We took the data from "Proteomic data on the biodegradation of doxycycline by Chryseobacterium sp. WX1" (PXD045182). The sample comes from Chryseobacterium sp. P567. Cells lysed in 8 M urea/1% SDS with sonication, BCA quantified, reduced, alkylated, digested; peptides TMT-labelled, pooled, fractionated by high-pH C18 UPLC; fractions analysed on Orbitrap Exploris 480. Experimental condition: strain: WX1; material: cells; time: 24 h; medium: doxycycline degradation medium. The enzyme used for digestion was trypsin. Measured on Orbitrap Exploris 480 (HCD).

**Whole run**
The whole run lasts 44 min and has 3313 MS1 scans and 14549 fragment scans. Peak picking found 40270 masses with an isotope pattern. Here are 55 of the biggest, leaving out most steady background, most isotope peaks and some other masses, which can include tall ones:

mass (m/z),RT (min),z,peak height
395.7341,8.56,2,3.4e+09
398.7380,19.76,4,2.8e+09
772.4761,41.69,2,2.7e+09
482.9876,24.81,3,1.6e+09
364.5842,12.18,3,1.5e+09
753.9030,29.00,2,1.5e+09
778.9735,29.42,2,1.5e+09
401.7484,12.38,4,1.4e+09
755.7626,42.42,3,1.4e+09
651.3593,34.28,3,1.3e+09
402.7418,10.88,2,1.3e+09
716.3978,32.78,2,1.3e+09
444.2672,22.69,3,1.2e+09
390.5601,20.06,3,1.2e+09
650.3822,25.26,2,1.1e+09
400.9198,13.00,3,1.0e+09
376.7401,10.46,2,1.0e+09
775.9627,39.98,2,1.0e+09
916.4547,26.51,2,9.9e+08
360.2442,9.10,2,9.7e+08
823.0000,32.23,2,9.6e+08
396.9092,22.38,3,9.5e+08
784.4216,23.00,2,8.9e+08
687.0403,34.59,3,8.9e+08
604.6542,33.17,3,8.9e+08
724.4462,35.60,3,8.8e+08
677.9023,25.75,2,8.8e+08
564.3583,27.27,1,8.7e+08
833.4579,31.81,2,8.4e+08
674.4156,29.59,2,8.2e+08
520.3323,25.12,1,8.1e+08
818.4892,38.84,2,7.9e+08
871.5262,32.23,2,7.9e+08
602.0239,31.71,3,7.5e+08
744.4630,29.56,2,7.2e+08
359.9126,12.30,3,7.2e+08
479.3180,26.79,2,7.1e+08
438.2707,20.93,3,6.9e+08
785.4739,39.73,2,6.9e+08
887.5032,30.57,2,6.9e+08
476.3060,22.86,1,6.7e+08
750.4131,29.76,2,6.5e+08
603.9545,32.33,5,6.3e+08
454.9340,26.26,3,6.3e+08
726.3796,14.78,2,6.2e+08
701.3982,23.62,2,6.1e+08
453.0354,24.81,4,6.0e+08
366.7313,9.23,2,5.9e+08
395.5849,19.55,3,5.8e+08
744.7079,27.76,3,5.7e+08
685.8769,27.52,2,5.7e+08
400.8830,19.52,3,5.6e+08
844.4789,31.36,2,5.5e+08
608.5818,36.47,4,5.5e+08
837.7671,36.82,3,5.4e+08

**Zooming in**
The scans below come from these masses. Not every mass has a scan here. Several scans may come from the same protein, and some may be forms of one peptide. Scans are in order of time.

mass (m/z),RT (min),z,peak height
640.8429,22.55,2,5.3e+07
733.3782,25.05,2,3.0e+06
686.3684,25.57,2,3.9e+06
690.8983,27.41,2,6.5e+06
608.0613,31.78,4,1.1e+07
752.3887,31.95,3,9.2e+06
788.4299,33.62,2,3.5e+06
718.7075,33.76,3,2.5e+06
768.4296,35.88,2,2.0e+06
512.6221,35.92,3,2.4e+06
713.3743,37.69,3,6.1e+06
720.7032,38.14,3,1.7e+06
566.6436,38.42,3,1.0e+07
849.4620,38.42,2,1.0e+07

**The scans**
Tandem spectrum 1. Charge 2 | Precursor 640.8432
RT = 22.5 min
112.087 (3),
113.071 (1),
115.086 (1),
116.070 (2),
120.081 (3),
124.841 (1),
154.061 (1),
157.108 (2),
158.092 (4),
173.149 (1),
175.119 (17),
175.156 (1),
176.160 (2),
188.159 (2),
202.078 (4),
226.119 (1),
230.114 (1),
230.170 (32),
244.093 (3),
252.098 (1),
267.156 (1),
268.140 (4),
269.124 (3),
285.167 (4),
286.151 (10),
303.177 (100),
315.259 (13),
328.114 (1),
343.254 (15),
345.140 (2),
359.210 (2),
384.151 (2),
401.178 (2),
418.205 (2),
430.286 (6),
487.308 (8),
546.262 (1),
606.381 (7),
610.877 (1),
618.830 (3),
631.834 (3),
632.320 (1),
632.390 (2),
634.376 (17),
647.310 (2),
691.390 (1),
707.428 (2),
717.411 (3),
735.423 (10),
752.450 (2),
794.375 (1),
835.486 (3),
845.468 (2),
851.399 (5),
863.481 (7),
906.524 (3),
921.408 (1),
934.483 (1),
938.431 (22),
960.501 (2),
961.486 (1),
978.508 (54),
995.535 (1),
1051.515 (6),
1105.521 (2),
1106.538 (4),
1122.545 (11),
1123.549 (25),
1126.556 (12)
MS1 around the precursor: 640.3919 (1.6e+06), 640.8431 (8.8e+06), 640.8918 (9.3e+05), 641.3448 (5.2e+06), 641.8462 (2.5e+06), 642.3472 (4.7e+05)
Candidate: (tmt)-ISGFTQDQR
ID confidence: near certain
Protein: M13 family peptidase (EU348_16575, A0A411DQS2, Chryseobacterium indologenes)
What each peak is:
175.119 y_1 +R
303.177 y_2 +Q
418.205 y_3 +D
546.262 y_4 +Q
647.310 y_5 +T
794.375 y_6 +F
851.399 y_7 +G
938.431 y_8 +S
343.254 b_1 +(tmt)-I
430.286 b_2 +S
487.308 b_3 +G
634.376 b_4 +F
735.423 b_5 +T
863.481 b_6 +Q
978.508 b_7 +D
157.108 y_1-H2O
158.092 y_1-NH3
285.167 y_2-H2O
286.151 y_2-NH3
401.178 y_3-NH3
921.408 y_8-NH3
717.411 b_5-H2O
845.468 b_6-H2O
960.501 b_7-H2O
961.486 b_7-NH3
315.259 a_1
606.381 a_4
707.428 a_5
835.486 a_6
631.834 precursor-H2O²⁺
230.114 int(TQ)
244.093 int(QD)
345.140 int(TQD)
112.087 immonium R-NH3
120.081 immonium F
230.170 intact tag

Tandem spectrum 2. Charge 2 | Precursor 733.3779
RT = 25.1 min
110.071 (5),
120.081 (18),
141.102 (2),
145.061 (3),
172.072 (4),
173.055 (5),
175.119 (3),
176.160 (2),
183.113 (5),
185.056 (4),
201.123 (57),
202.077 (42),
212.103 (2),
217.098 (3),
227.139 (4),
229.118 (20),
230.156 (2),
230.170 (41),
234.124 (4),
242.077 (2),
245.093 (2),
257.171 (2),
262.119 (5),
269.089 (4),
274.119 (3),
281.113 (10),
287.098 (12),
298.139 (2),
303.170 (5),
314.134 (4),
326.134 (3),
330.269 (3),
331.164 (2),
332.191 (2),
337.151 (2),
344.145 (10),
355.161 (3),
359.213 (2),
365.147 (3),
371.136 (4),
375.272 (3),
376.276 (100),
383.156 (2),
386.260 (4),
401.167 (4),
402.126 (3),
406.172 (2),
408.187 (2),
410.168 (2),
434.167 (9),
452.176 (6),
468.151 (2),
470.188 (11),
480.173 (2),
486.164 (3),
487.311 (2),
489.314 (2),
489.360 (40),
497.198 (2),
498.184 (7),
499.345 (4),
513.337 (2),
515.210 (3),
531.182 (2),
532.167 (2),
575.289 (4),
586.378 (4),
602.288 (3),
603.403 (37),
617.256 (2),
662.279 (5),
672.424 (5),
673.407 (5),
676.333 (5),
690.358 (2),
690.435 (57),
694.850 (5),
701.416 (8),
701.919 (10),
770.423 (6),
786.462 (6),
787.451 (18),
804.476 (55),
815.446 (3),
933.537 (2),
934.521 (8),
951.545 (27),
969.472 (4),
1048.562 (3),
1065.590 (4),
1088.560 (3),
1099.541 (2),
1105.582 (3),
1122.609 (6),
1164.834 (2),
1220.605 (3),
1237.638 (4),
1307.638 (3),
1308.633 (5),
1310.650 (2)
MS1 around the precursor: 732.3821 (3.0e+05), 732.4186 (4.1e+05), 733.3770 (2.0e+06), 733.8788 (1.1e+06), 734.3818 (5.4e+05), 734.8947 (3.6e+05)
Candidate: DLDGNFNSNIK(tmt)
ID confidence: near certain
Protein: TonB-dependent receptor (EU348_11260, A0A411DN59, Chryseobacterium indologenes)
What each peak is:
376.276 y_1 +K(tmt)
489.360 y_2 +I
603.403 y_3 +N
690.435 y_4 +S
804.476 y_5 +N
951.545 y_6 +F
1065.590 y_7 +N
1122.609 y_8 +G
1237.638 y_9 +D
229.118 b_2 +DL
344.145 b_3 +D
401.167 b_4 +G
515.210 b_5 +N
662.279 b_6 +F
586.378 y_3-NH3
672.424 y_4-H2O
673.407 y_4-NH3
786.462 y_5-H2O
787.451 y_5-NH3
933.537 y_6-H2O
934.521 y_6-NH3
1048.562 y_7-NH3
1105.582 y_8-NH3
1220.605 y_9-NH3
326.134 b_3-H2O
383.156 b_4-H2O
497.198 b_5-H2O
498.184 b_5-NH3
201.123 a_2
145.061 int(DG-CO)
172.072 int(GN)
173.055 int(DG)
234.124 int(NF-CO)
262.119 int(NF)
287.098 int(DGN)
434.167 int(DGNF)
120.081 immonium F
230.170 intact tag

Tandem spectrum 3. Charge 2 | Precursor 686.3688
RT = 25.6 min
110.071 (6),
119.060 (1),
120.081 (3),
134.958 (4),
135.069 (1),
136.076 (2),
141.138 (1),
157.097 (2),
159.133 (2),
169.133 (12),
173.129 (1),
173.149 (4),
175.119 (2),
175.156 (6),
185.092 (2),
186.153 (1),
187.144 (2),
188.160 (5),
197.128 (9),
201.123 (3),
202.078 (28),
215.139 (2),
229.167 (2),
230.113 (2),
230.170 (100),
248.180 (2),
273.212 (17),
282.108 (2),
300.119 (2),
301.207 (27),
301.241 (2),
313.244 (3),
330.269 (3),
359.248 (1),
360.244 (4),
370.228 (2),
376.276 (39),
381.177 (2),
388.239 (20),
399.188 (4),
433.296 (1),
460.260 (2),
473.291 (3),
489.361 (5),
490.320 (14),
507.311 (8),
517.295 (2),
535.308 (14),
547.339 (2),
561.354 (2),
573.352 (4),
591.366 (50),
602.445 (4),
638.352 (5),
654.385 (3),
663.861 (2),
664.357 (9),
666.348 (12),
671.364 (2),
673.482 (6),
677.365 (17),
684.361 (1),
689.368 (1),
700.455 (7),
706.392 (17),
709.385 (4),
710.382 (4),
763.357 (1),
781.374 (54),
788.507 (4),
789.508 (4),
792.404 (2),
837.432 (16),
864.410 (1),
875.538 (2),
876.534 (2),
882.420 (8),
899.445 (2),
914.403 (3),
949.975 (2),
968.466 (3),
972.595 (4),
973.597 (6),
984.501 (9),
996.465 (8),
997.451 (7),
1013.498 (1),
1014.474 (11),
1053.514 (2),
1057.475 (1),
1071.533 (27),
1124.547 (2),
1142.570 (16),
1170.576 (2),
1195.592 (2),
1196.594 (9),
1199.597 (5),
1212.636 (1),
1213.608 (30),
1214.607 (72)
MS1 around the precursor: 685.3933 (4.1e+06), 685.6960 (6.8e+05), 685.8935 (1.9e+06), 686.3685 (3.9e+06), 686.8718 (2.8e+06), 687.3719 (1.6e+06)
Candidate: (tmt)-ASFMDTNK(tmt)
ID confidence: near certain
Protein: M13 family peptidase (EU348_16575, A0A411DQS2, Chryseobacterium indologenes)
What each peak is:
376.276 y_1 +K(tmt)
490.320 y_2 +N
591.366 y_3 +T
706.392 y_4 +D
837.432 y_5 +M
984.501 y_6 +F
1071.533 y_7 +S
301.207 b_1 +(tmt)-A
388.239 b_2 +S
535.308 b_3 +F
666.348 b_4 +M
781.374 b_5 +D
882.420 b_6 +T
996.465 b_7 +N
359.248 y_1-NH3
473.291 y_2-NH3
573.352 y_3-H2O
689.368 y_4-NH3
1053.514 y_7-H2O
370.228 b_2-H2O
517.295 b_3-H2O
763.357 b_5-H2O
864.410 b_6-H2O
273.212 a_1
360.244 a_2
507.311 a_3
638.352 a_4
968.466 a_7
677.365 precursor-H2O²⁺
120.081 immonium F
230.170 intact tag

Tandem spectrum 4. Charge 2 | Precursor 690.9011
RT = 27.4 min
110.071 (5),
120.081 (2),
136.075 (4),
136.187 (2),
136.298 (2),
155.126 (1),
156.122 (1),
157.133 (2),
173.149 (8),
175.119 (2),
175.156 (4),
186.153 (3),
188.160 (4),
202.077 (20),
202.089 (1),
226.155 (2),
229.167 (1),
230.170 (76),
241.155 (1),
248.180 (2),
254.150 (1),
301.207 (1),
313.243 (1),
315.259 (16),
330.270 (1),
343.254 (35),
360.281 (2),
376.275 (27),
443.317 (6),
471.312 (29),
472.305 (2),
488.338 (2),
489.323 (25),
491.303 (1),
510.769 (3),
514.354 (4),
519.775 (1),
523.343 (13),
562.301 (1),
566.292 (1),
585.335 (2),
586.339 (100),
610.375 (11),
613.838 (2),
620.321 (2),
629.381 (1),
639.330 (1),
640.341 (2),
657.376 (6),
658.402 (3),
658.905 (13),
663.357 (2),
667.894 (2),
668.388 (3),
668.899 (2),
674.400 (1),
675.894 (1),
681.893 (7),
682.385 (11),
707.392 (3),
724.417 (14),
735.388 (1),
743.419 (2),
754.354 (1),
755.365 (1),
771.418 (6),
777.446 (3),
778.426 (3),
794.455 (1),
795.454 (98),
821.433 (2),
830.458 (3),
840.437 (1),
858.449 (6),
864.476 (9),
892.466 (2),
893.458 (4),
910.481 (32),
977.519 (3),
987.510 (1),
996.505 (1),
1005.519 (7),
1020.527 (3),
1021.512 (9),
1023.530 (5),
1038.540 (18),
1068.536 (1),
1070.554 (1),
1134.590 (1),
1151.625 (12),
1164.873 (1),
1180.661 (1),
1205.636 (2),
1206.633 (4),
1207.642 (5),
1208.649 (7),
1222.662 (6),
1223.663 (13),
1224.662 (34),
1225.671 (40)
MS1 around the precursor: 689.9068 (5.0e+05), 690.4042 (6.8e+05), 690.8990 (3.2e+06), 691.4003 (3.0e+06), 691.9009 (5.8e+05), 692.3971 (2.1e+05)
Candidate: (tmt)-LQN(deam)ANSFK(tmt)
ID confidence: near certain
Protein: Acyl-CoA dehydrogenase (EU348_13355, A0A411DP89, Chryseobacterium indologenes)
What each peak is:
376.275 y_1 +K(tmt)
523.343 y_2 +F
610.375 y_3 +S
724.417 y_4 +N
795.454 y_5 +A
910.481 y_6 +N(deam)
1038.540 y_7 +Q
519.775 y_7²⁺
343.254 b_1 +(tmt)-L
471.312 b_2 +Q
586.339 b_3 +N(deam)
657.376 b_4 +A
771.418 b_5 +N
858.449 b_6 +S
1005.519 b_7 +F
707.392 y_4-NH3
777.446 y_5-H2O
778.426 y_5-NH3
892.466 y_6-H2O
893.458 y_6-NH3
1020.527 y_7-H2O
1021.512 y_7-NH3
510.769 y_7-H2O²⁺
840.437 b_6-H2O
987.510 b_7-H2O
315.259 a_1
443.317 a_2
629.381 a_4
743.419 a_5
830.458 a_6
977.519 a_7
681.893 precursor-H2O²⁺
682.385 precursor-NH3²⁺
120.081 immonium F
230.170 intact tag

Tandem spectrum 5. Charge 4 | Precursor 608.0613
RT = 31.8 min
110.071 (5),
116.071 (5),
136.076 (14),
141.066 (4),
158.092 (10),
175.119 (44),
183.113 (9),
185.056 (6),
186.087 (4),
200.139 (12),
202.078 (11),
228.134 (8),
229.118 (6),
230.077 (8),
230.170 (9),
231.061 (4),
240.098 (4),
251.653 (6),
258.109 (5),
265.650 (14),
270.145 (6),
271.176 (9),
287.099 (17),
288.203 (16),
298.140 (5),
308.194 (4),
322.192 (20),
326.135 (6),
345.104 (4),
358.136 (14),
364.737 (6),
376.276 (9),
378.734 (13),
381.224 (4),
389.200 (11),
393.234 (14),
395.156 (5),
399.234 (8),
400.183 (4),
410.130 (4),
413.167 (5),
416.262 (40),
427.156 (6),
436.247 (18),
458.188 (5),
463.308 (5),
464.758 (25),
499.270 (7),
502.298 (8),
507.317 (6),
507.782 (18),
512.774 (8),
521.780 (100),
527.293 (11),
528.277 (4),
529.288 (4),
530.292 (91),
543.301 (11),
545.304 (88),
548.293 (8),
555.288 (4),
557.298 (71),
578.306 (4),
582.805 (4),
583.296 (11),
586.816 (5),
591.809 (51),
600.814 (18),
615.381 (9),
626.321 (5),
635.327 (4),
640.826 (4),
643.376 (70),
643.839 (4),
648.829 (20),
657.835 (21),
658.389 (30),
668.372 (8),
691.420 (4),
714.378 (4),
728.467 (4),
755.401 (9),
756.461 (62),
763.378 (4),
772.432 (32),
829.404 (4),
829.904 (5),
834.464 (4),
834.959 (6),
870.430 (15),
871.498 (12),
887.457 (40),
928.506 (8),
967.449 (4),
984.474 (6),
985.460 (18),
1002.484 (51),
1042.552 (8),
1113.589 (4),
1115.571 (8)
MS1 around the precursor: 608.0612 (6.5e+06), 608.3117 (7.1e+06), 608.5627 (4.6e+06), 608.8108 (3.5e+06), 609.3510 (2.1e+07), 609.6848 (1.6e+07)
Candidate: (tmt)-YHIIN(deam)GNASNLDDNLEQIR
ID confidence: near certain
Protein: M13 family peptidase (EU348_16575, A0A411DQS2, Chryseobacterium indologenes)
What each peak is:
175.119 y_1 +R
288.203 y_2 +I
416.262 y_3 +Q
545.304 y_4 +E
658.389 y_5 +L
772.432 y_6 +N
887.457 y_7 +D
1002.484 y_8 +D
1115.571 y_9 +L
393.234 b_1 +(tmt)-Y
530.292 b_2 +H
265.650 b_2²⁺
643.376 b_3 +I
322.192 b_3²⁺
756.461 b_4 +I
378.734 b_4²⁺
436.247 b_5²⁺ +N(deam)
928.506 b_6 +G
464.758 b_6²⁺
1042.552 b_7 +N
521.780 b_7²⁺
1113.589 b_8 +A
557.298 b_8²⁺
600.814 b_9²⁺ +S
657.835 b_10²⁺ +N
714.378 b_11²⁺ +L
829.404 b_13²⁺ +DD
158.092 y_1-NH3
271.176 y_2-NH3
399.234 y_3-NH3
527.293 y_4-H2O
528.277 y_4-NH3
755.401 y_6-NH3
870.430 y_7-NH3
984.474 y_8-H2O
985.460 y_8-NH3
512.774 b_7-H2O²⁺
548.293 b_8-H2O²⁺
591.809 b_9-H2O²⁺
648.829 b_10-H2O²⁺
763.378 b_12-NH3²⁺
502.298 a_2
615.381 a_3
728.467 a_4
186.087 int(NA)
200.139 int(NL-CO)
228.134 int(NL)
229.118 int(IN(deam))
230.077 int(DN)
231.061 int(DD)
240.098 int(EQ-H2O)
258.109 int(EQ)
287.099 int(N(deam)GN)
345.104 int(DDN)
358.136 int(N(deam)GNA)
400.183 int(IN(deam)GN)
458.188 int(NLDD)
110.071 immonium H
136.076 immonium Y
230.170 intact tag
829.904 b_13²⁺ iso1

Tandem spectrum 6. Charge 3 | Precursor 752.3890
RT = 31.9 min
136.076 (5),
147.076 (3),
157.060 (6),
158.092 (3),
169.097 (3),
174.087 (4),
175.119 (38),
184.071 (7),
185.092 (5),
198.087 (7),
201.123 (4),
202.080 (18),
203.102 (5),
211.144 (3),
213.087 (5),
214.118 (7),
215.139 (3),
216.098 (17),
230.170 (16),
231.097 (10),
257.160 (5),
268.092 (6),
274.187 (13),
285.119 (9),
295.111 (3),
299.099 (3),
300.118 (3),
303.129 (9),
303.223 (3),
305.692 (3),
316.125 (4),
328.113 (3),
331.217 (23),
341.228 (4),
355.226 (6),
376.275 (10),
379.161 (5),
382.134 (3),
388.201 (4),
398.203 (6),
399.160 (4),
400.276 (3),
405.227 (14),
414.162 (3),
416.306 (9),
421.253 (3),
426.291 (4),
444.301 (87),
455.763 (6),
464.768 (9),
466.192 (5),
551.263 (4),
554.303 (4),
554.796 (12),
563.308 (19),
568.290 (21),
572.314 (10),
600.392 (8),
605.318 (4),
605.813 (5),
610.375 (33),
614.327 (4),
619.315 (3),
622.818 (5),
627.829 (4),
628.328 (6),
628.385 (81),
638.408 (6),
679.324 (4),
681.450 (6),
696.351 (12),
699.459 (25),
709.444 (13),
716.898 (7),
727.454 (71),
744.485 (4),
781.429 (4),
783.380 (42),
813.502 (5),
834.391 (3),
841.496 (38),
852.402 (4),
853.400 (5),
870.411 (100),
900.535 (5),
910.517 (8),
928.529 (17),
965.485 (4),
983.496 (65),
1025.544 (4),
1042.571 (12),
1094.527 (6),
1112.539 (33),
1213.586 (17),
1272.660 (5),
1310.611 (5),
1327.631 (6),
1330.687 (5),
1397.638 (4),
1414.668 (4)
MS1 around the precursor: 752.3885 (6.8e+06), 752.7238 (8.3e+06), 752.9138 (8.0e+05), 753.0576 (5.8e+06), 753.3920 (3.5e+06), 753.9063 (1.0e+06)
Candidate: (tmt)-TLPSVNSNTELSSQYMVR
ID confidence: near certain
Protein: TonB-dependent receptor (EU348_11260, A0A411DN59, Chryseobacterium indologenes)
What each peak is:
175.119 y_1 +R
274.187 y_2 +V
405.227 y_3 +M
568.290 y_4 +Y
696.351 y_5 +Q
783.380 y_6 +S
870.411 y_7 +S
983.496 y_8 +L
1112.539 y_9 +E
1213.586 y_10 +T
1327.631 y_11 +N
1414.668 y_12 +S
331.217 b_1 +(tmt)-T
444.301 b_2 +L
628.385 b_4 +PS
727.454 b_5 +V
841.496 b_6 +N
928.529 b_7 +S
1042.571 b_8 +N
1272.660 b_10 +TE
158.092 y_1-NH3
257.160 y_2-NH3
388.201 y_3-NH3
551.263 y_4-NH3
679.324 y_5-NH3
852.402 y_7-H2O
965.485 y_8-H2O
1094.527 y_9-H2O
1310.611 y_11-NH3
1397.638 y_12-NH3
426.291 b_2-H2O
610.375 b_4-H2O
709.444 b_5-H2O
910.517 b_7-H2O
1025.544 b_8-NH3
303.223 a_1
416.306 a_2
600.392 a_4
699.459 a_5
813.502 a_6
900.535 a_7
174.087 int(NS-CO)
184.071 int(NS-H2O)
185.092 int(PS)
198.087 int(NT-H2O)
201.123 int(LS)
202.080 int(NS)
203.102 int(TE-CO)
211.144 int(LP)
213.087 int(TE-H2O)
214.118 int(VN)
216.098 int(NT)
231.097 int(TE)
285.119 int(SNT-H2O)
295.111 int(YM)
303.129 int(SNT)
316.125 int(NSN)
379.161 int(SQY)
398.203 int(PSVN)
466.192 int(SSQY)
136.076 immonium Y
230.170 intact tag

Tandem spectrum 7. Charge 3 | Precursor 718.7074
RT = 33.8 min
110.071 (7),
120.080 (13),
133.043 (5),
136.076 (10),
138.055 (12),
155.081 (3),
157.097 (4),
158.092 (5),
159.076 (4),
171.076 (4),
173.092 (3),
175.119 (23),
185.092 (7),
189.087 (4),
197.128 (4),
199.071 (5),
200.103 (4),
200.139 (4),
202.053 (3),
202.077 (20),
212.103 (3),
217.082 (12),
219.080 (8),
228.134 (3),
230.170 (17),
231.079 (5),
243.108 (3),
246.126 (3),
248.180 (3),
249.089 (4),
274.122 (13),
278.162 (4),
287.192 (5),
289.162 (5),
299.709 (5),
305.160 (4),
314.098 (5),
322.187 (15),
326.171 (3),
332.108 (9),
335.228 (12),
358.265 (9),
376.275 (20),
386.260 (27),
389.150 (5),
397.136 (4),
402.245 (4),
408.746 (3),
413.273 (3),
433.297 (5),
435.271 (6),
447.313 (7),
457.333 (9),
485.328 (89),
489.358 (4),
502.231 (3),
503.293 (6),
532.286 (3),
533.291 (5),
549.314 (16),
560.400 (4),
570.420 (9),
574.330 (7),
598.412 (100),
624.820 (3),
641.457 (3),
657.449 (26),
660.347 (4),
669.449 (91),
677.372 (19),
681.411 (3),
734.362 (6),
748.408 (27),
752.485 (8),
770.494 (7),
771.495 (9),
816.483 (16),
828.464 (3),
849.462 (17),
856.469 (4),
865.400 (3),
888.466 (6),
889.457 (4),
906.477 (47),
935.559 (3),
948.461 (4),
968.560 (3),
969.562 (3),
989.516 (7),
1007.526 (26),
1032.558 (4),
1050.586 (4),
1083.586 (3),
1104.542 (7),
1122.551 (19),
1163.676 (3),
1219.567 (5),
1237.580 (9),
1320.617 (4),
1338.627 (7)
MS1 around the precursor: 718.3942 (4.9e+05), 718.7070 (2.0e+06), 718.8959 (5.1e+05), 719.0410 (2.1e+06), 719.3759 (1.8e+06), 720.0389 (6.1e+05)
Candidate: (tmt)-GVVIAM(ox)TDDTGTAQNLFR
ID confidence: near certain
Protein: Uncharacterized protein (EU348_17670, A0A411DRA5, Chryseobacterium indologenes)
What each peak is:
175.119 y_1 +R
322.187 y_2 +F
435.271 y_3 +L
549.314 y_4 +N
677.372 y_5 +Q
748.408 y_6 +A
849.462 y_7 +T
906.477 y_8 +G
1007.526 y_9 +T
1122.551 y_10 +D
1237.580 y_11 +D
1338.627 y_12 +T
287.192 b_1 +(tmt)-G
386.260 b_2 +V
485.328 b_3 +V
598.412 b_4 +I
669.449 b_5 +A
816.483 b_6 +M(ox)
1032.558 b_8 +TD
158.092 y_1-NH3
305.160 y_2-NH3
532.286 y_4-NH3
660.347 y_5-NH3
888.466 y_8-H2O
889.457 y_8-NH3
989.516 y_9-H2O
1104.542 y_10-H2O
1219.567 y_11-H2O
1320.617 y_12-H2O
752.485 b_6-CH4SO
968.560 b_8-CH4SO
1083.586 b_9-CH4SO
358.265 a_2
457.333 a_3
570.420 a_4
641.457 a_5
155.081 int(TA-H2O)
159.076 int(TG)
173.092 int(TA)
189.087 int(TD-CO)
199.071 int(TD-H2O)
200.103 int(AQ)
200.139 int(NL-CO)
217.082 int(TD)
219.080 int(AM(ox))
228.134 int(NL)
231.079 int(M(ox)T-H2O)
243.108 int(QN)
249.089 int(M(ox)T)
314.098 int(TDD-H2O)
332.108 int(TDD)
120.080 immonium F
230.170 intact tag
969.562 b_8-CH4SO iso1

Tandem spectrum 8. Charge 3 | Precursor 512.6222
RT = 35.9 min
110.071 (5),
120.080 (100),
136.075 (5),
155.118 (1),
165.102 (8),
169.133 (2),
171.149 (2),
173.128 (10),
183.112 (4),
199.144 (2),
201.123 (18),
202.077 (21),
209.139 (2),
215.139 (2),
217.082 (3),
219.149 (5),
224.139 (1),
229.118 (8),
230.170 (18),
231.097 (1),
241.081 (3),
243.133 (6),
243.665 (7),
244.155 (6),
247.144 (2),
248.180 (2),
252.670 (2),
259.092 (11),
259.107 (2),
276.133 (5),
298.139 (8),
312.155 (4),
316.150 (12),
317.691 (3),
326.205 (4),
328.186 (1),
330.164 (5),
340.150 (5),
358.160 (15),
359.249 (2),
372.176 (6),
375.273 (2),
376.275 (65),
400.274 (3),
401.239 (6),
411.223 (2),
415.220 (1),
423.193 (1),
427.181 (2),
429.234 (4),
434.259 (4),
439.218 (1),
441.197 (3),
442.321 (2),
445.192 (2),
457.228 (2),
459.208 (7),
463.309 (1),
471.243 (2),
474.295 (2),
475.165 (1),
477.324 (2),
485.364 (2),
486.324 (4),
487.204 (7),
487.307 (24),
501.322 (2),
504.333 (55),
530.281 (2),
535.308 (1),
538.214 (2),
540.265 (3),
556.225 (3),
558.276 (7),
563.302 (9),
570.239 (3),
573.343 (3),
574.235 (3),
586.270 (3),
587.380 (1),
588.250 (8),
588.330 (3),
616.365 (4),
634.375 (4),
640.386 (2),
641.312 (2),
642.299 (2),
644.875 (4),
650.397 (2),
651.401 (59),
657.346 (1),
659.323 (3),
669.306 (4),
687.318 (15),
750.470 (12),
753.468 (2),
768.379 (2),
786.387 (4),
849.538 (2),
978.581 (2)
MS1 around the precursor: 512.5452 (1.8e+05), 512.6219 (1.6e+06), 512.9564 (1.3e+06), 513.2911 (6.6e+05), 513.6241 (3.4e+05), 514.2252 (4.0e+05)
Candidate: VTDIEEVVFQK(tmt)
ID confidence: near certain
Protein: TonB-dependent receptor (EU348_11260, A0A411DN59, Chryseobacterium indologenes)
What each peak is:
376.275 y_1 +K(tmt)
504.333 y_2 +Q
252.670 y_2²⁺
651.401 y_3 +F
326.205 y_3²⁺
750.470 y_4 +V
849.538 y_5 +V
978.581 y_6 +E
201.123 b_2 +VT
316.150 b_3 +D
429.234 b_4 +I
558.276 b_5 +E
687.318 b_6 +E
786.387 b_7 +V
359.249 y_1-NH3
486.324 y_2-H2O
487.307 y_2-NH3
244.155 y_2-NH3²⁺
634.375 y_3-NH3
317.691 y_3-NH3²⁺
183.112 b_2-H2O
298.139 b_3-H2O
411.223 b_4-H2O
540.265 b_5-H2O
669.306 b_6-H2O
768.379 b_7-H2O
173.128 a_2
401.239 a_4
530.281 a_5
659.323 a_6
171.149 int(VV-CO)
199.144 int(VV)
215.139 int(IE-CO)
217.082 int(TD)
219.149 int(VF-CO)
229.118 int(DI)
231.097 int(EE-CO)
241.081 int(EE-H2O)
243.133 int(IE)
247.144 int(VF)
259.092 int(EE)
276.133 int(FQ)
312.155 int(TDI-H2O)
328.186 int(EVV)
330.164 int(TDI)
340.150 int(DIE-H2O)
358.160 int(DIE)
372.176 int(IEE)
457.228 int(EEVV)
459.208 int(TDIE)
471.243 int(IEEV)
487.204 int(DIEE)
120.080 immonium F
230.170 intact tag

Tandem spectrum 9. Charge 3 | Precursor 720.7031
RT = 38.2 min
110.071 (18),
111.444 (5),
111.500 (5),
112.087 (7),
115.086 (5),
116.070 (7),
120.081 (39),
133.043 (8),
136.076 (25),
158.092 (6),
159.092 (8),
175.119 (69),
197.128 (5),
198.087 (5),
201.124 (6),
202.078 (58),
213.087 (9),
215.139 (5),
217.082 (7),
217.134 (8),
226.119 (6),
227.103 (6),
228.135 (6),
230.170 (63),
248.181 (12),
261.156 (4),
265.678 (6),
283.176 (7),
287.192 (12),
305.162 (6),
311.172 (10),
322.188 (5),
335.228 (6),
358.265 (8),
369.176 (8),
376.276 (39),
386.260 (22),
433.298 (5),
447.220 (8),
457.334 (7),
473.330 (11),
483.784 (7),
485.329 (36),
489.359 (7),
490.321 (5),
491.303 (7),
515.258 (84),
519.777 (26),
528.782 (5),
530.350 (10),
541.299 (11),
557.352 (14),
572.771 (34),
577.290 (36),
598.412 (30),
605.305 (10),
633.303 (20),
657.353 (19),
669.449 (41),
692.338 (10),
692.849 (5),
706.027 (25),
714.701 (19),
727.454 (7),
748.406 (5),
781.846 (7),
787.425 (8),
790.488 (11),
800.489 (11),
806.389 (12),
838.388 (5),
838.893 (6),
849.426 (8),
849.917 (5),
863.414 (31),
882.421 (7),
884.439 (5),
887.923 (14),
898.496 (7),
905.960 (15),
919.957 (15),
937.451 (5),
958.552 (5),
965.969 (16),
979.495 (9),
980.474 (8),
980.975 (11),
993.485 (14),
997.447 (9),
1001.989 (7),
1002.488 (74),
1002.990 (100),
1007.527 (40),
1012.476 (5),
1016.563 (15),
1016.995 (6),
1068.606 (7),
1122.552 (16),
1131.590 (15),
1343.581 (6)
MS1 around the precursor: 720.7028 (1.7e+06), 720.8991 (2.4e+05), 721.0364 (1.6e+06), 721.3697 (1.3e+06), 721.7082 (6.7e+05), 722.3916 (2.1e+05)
Relative to scan 7, the neutral mass is about 5.99 Da heavier. Shared peaks include that scan's b_2, b_3, b_4, b_5, y_1, y_2, y_6 and y_9.
Candidate: (tmt)-GVVIAMTDDTGTAQNLFR with a sodium ion in place of a proton (+21.982 Da); the site is not settled
ID confidence: very likely
Protein: Uncharacterized protein (EU348_17670, A0A411DRA5, Chryseobacterium indologenes)
What each peak is:
175.119 y_1 +R
322.188 y_2 +F
748.406 y_6
1007.527 y_9 +TGT
572.771 y_10²⁺ +D(na)
781.846 y_14²⁺
838.388 y_15²⁺ +I
887.923 y_16²⁺ +V
937.451 y_17²⁺ +V
287.192 b_1 +(tmt)-G
386.260 b_2 +V
485.329 b_3 +V
598.412 b_4 +I
669.449 b_5 +A
800.489 b_6 +M
1016.563 b_8 +TD
158.092 y_1-NH3
305.162 y_2-NH3
1343.581 y_12-NH3
358.265 a_2
457.334 a_3
714.701 precursor-H2O³⁺
112.087 immonium R-NH3
120.081 immonium F
230.170 intact tag
838.893 y_15²⁺ iso1

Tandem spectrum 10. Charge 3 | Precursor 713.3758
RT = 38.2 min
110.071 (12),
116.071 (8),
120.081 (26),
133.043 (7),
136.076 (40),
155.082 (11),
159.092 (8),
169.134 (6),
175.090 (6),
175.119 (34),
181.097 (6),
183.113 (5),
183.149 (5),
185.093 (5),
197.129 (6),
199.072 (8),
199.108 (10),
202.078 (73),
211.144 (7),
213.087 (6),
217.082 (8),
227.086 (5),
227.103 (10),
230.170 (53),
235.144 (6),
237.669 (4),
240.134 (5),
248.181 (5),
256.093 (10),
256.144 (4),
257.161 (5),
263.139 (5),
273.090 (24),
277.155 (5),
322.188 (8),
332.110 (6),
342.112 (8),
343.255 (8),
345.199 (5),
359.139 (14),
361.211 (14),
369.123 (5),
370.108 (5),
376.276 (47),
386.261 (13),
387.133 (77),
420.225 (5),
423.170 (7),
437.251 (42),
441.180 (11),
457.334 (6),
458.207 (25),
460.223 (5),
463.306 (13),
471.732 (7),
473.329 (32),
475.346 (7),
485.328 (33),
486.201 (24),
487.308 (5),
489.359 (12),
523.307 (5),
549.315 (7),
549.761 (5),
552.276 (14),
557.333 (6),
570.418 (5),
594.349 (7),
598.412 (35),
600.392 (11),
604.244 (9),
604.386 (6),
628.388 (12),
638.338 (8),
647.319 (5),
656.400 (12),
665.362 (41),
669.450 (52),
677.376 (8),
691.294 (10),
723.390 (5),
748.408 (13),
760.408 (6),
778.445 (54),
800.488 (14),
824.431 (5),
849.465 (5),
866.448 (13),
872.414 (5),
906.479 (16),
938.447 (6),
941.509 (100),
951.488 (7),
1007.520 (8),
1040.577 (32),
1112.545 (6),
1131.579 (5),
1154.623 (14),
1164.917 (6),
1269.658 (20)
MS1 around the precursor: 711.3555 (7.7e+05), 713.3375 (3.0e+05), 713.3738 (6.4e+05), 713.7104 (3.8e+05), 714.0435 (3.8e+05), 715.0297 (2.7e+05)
Relative to scan 7, the neutral mass is about 15.99 Da lighter. Recurring here: scan 7's y_1, y_2, y_4, y_5, y_6, y_7, y_8 and y_9. Moved by the same mass: scan 7's b_6 to 800.488.
Candidate: (tmt)-GVVIAMTDDTGTAQNLFR
ID confidence: near certain
Protein: Uncharacterized protein (EU348_17670, A0A411DRA5, Chryseobacterium indologenes)
What each peak is:
175.119 y_1 +R
322.188 y_2 +F
549.315 y_4 +NL
677.376 y_5 +Q
748.408 y_6 +A
849.465 y_7 +T
906.479 y_8 +G
1007.520 y_9 +T
386.261 b_2 +(tmt)-GV
485.328 b_3 +V
598.412 b_4 +I
669.450 b_5 +A
800.488 b_6 +M
1131.579 b_9 +TDD
457.334 a_3
570.418 a_4
120.081 immonium F
230.170 intact tag
Another precursor seems to contribute: (tmt)-GSYTIDYTIATEMSK(tmt), charge 3, m/z 713.37; its peaks: y_1 376.276, y_2 463.306, y_3 594.349, b_4 638.338, y_4 723.390, b_6 866.448

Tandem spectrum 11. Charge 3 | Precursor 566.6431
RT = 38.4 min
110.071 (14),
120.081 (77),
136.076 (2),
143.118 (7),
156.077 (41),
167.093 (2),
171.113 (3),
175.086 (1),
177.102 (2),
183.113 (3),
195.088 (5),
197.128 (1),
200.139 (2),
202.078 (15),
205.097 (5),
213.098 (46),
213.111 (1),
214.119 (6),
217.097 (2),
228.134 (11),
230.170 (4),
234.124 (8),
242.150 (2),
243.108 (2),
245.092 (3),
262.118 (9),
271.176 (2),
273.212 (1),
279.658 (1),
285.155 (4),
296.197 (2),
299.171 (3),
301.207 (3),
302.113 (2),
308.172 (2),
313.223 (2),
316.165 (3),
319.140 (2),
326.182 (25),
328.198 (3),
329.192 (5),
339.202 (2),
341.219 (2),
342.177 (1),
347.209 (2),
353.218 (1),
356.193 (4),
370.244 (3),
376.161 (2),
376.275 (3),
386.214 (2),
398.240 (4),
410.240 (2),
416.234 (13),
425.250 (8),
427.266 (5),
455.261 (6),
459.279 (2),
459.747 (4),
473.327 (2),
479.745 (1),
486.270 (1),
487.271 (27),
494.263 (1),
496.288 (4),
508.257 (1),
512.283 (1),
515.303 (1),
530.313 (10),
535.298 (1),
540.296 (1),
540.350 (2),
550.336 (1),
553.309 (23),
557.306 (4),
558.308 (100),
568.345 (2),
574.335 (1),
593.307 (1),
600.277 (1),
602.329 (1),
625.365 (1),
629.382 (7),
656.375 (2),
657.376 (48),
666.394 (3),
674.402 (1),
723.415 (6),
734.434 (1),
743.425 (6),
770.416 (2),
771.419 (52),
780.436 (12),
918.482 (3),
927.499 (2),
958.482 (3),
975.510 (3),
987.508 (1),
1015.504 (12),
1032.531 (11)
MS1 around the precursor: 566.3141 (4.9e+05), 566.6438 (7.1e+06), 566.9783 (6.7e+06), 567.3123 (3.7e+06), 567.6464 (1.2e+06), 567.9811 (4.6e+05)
Candidate: (tmt)-ADAAVNFGGIGAVIGH
ID confidence: near certain
Protein: M13 family peptidase (EU348_16575, A0A411DQS2, Chryseobacterium indologenes)
What each peak is:
156.077 y_1 +H
213.098 y_2 +G
326.182 y_3 +I
425.250 y_4 +V
496.288 y_5 +A
553.309 y_6 +G
666.394 y_7 +I
723.415 y_8 +G
780.436 y_9 +G
927.499 y_10 +F
301.207 b_1 +(tmt)-A
416.234 b_2 +D
487.271 b_3 +A
558.308 b_4 +A
657.376 b_5 +V
771.419 b_6 +N
918.482 b_7 +F
975.510 b_8 +G
1032.531 b_9 +G
195.088 y_2-H2O
308.172 y_3-H2O
540.296 b_4-H2O
958.482 b_8-NH3
1015.504 b_9-NH3
273.212 a_1
459.279 a_3
530.313 a_4
629.382 a_5
743.425 a_6
143.118 int(AV-CO)
171.113 int(AV)
177.102 int(FG-CO)
205.097 int(FG)
214.119 int(VN)
228.134 int(GGI)
234.124 int(NF-CO)
242.150 int(AAV)
262.118 int(NF)
285.155 int(AVN)
299.171 int(GIGA)
319.140 int(NFG)
341.219 int(IGAV)
356.193 int(AAVN)
376.161 int(NFGG)
110.071 immonium H
120.081 immonium F
230.170 intact tag

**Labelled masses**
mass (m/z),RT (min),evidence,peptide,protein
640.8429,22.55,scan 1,(tmt)-ISGFTQDQR,M13 family peptidase (A0A411DQS2)
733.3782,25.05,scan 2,DLDGNFNSNIK(tmt),TonB-dependent receptor (A0A411DN59)
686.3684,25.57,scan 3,(tmt)-ASFMDTNK(tmt),M13 family peptidase (A0A411DQS2)
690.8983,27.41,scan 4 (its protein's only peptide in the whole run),(tmt)-LQN(deam)ANSFK(tmt),Acyl-CoA dehydrogenase (A0A411DP89) (rests on one peptide)
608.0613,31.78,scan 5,(tmt)-YHIIN(deam)GNASNLDDNLEQIR,M13 family peptidase (A0A411DQS2)
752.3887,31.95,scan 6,(tmt)-TLPSVNSNTELSSQYMVR,TonB-dependent receptor (A0A411DN59)
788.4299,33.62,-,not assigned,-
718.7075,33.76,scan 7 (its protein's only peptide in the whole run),(tmt)-GVVIAM(ox)TDDTGTAQNLFR,Uncharacterized protein (A0A411DRA5) (rests on one peptide)
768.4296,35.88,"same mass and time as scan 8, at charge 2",VTDIEEVVFQK(tmt),TonB-dependent receptor (A0A411DN59)
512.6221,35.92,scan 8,VTDIEEVVFQK(tmt),TonB-dependent receptor (A0A411DN59)
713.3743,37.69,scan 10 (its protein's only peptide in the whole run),(tmt)-GVVIAMTDDTGTAQNLFR,Uncharacterized protein (A0A411DRA5) (rests on one peptide)
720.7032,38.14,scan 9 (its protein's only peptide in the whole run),"(tmt)-GVVIAMTDDTGTAQNLFR plus a sodium ion in place of a proton (+21.982 Da), site not determined",Uncharacterized protein (A0A411DRA5) (rests on one peptide)
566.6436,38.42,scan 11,(tmt)-ADAAVNFGGIGAVIGH,M13 family peptidase (A0A411DQS2)
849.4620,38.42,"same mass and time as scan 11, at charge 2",(tmt)-ADAAVNFGGIGAVIGH,M13 family peptidase (A0A411DQS2)

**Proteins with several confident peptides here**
- Scans 1, 3, 5 and 11: 4 peptides of M13 family peptidase (EU348_16575, A0A411DQS2, Chryseobacterium indologenes). These scans cover residues 127-134, 326-344, 519-534 and 623-631 of its 698 residues.
- Scans 2, 6 and 8: 3 peptides of TonB-dependent receptor (EU348_11260, A0A411DN59, Chryseobacterium indologenes). These scans cover residues 30-40, 75-92 and 497-507 of its 745 residues.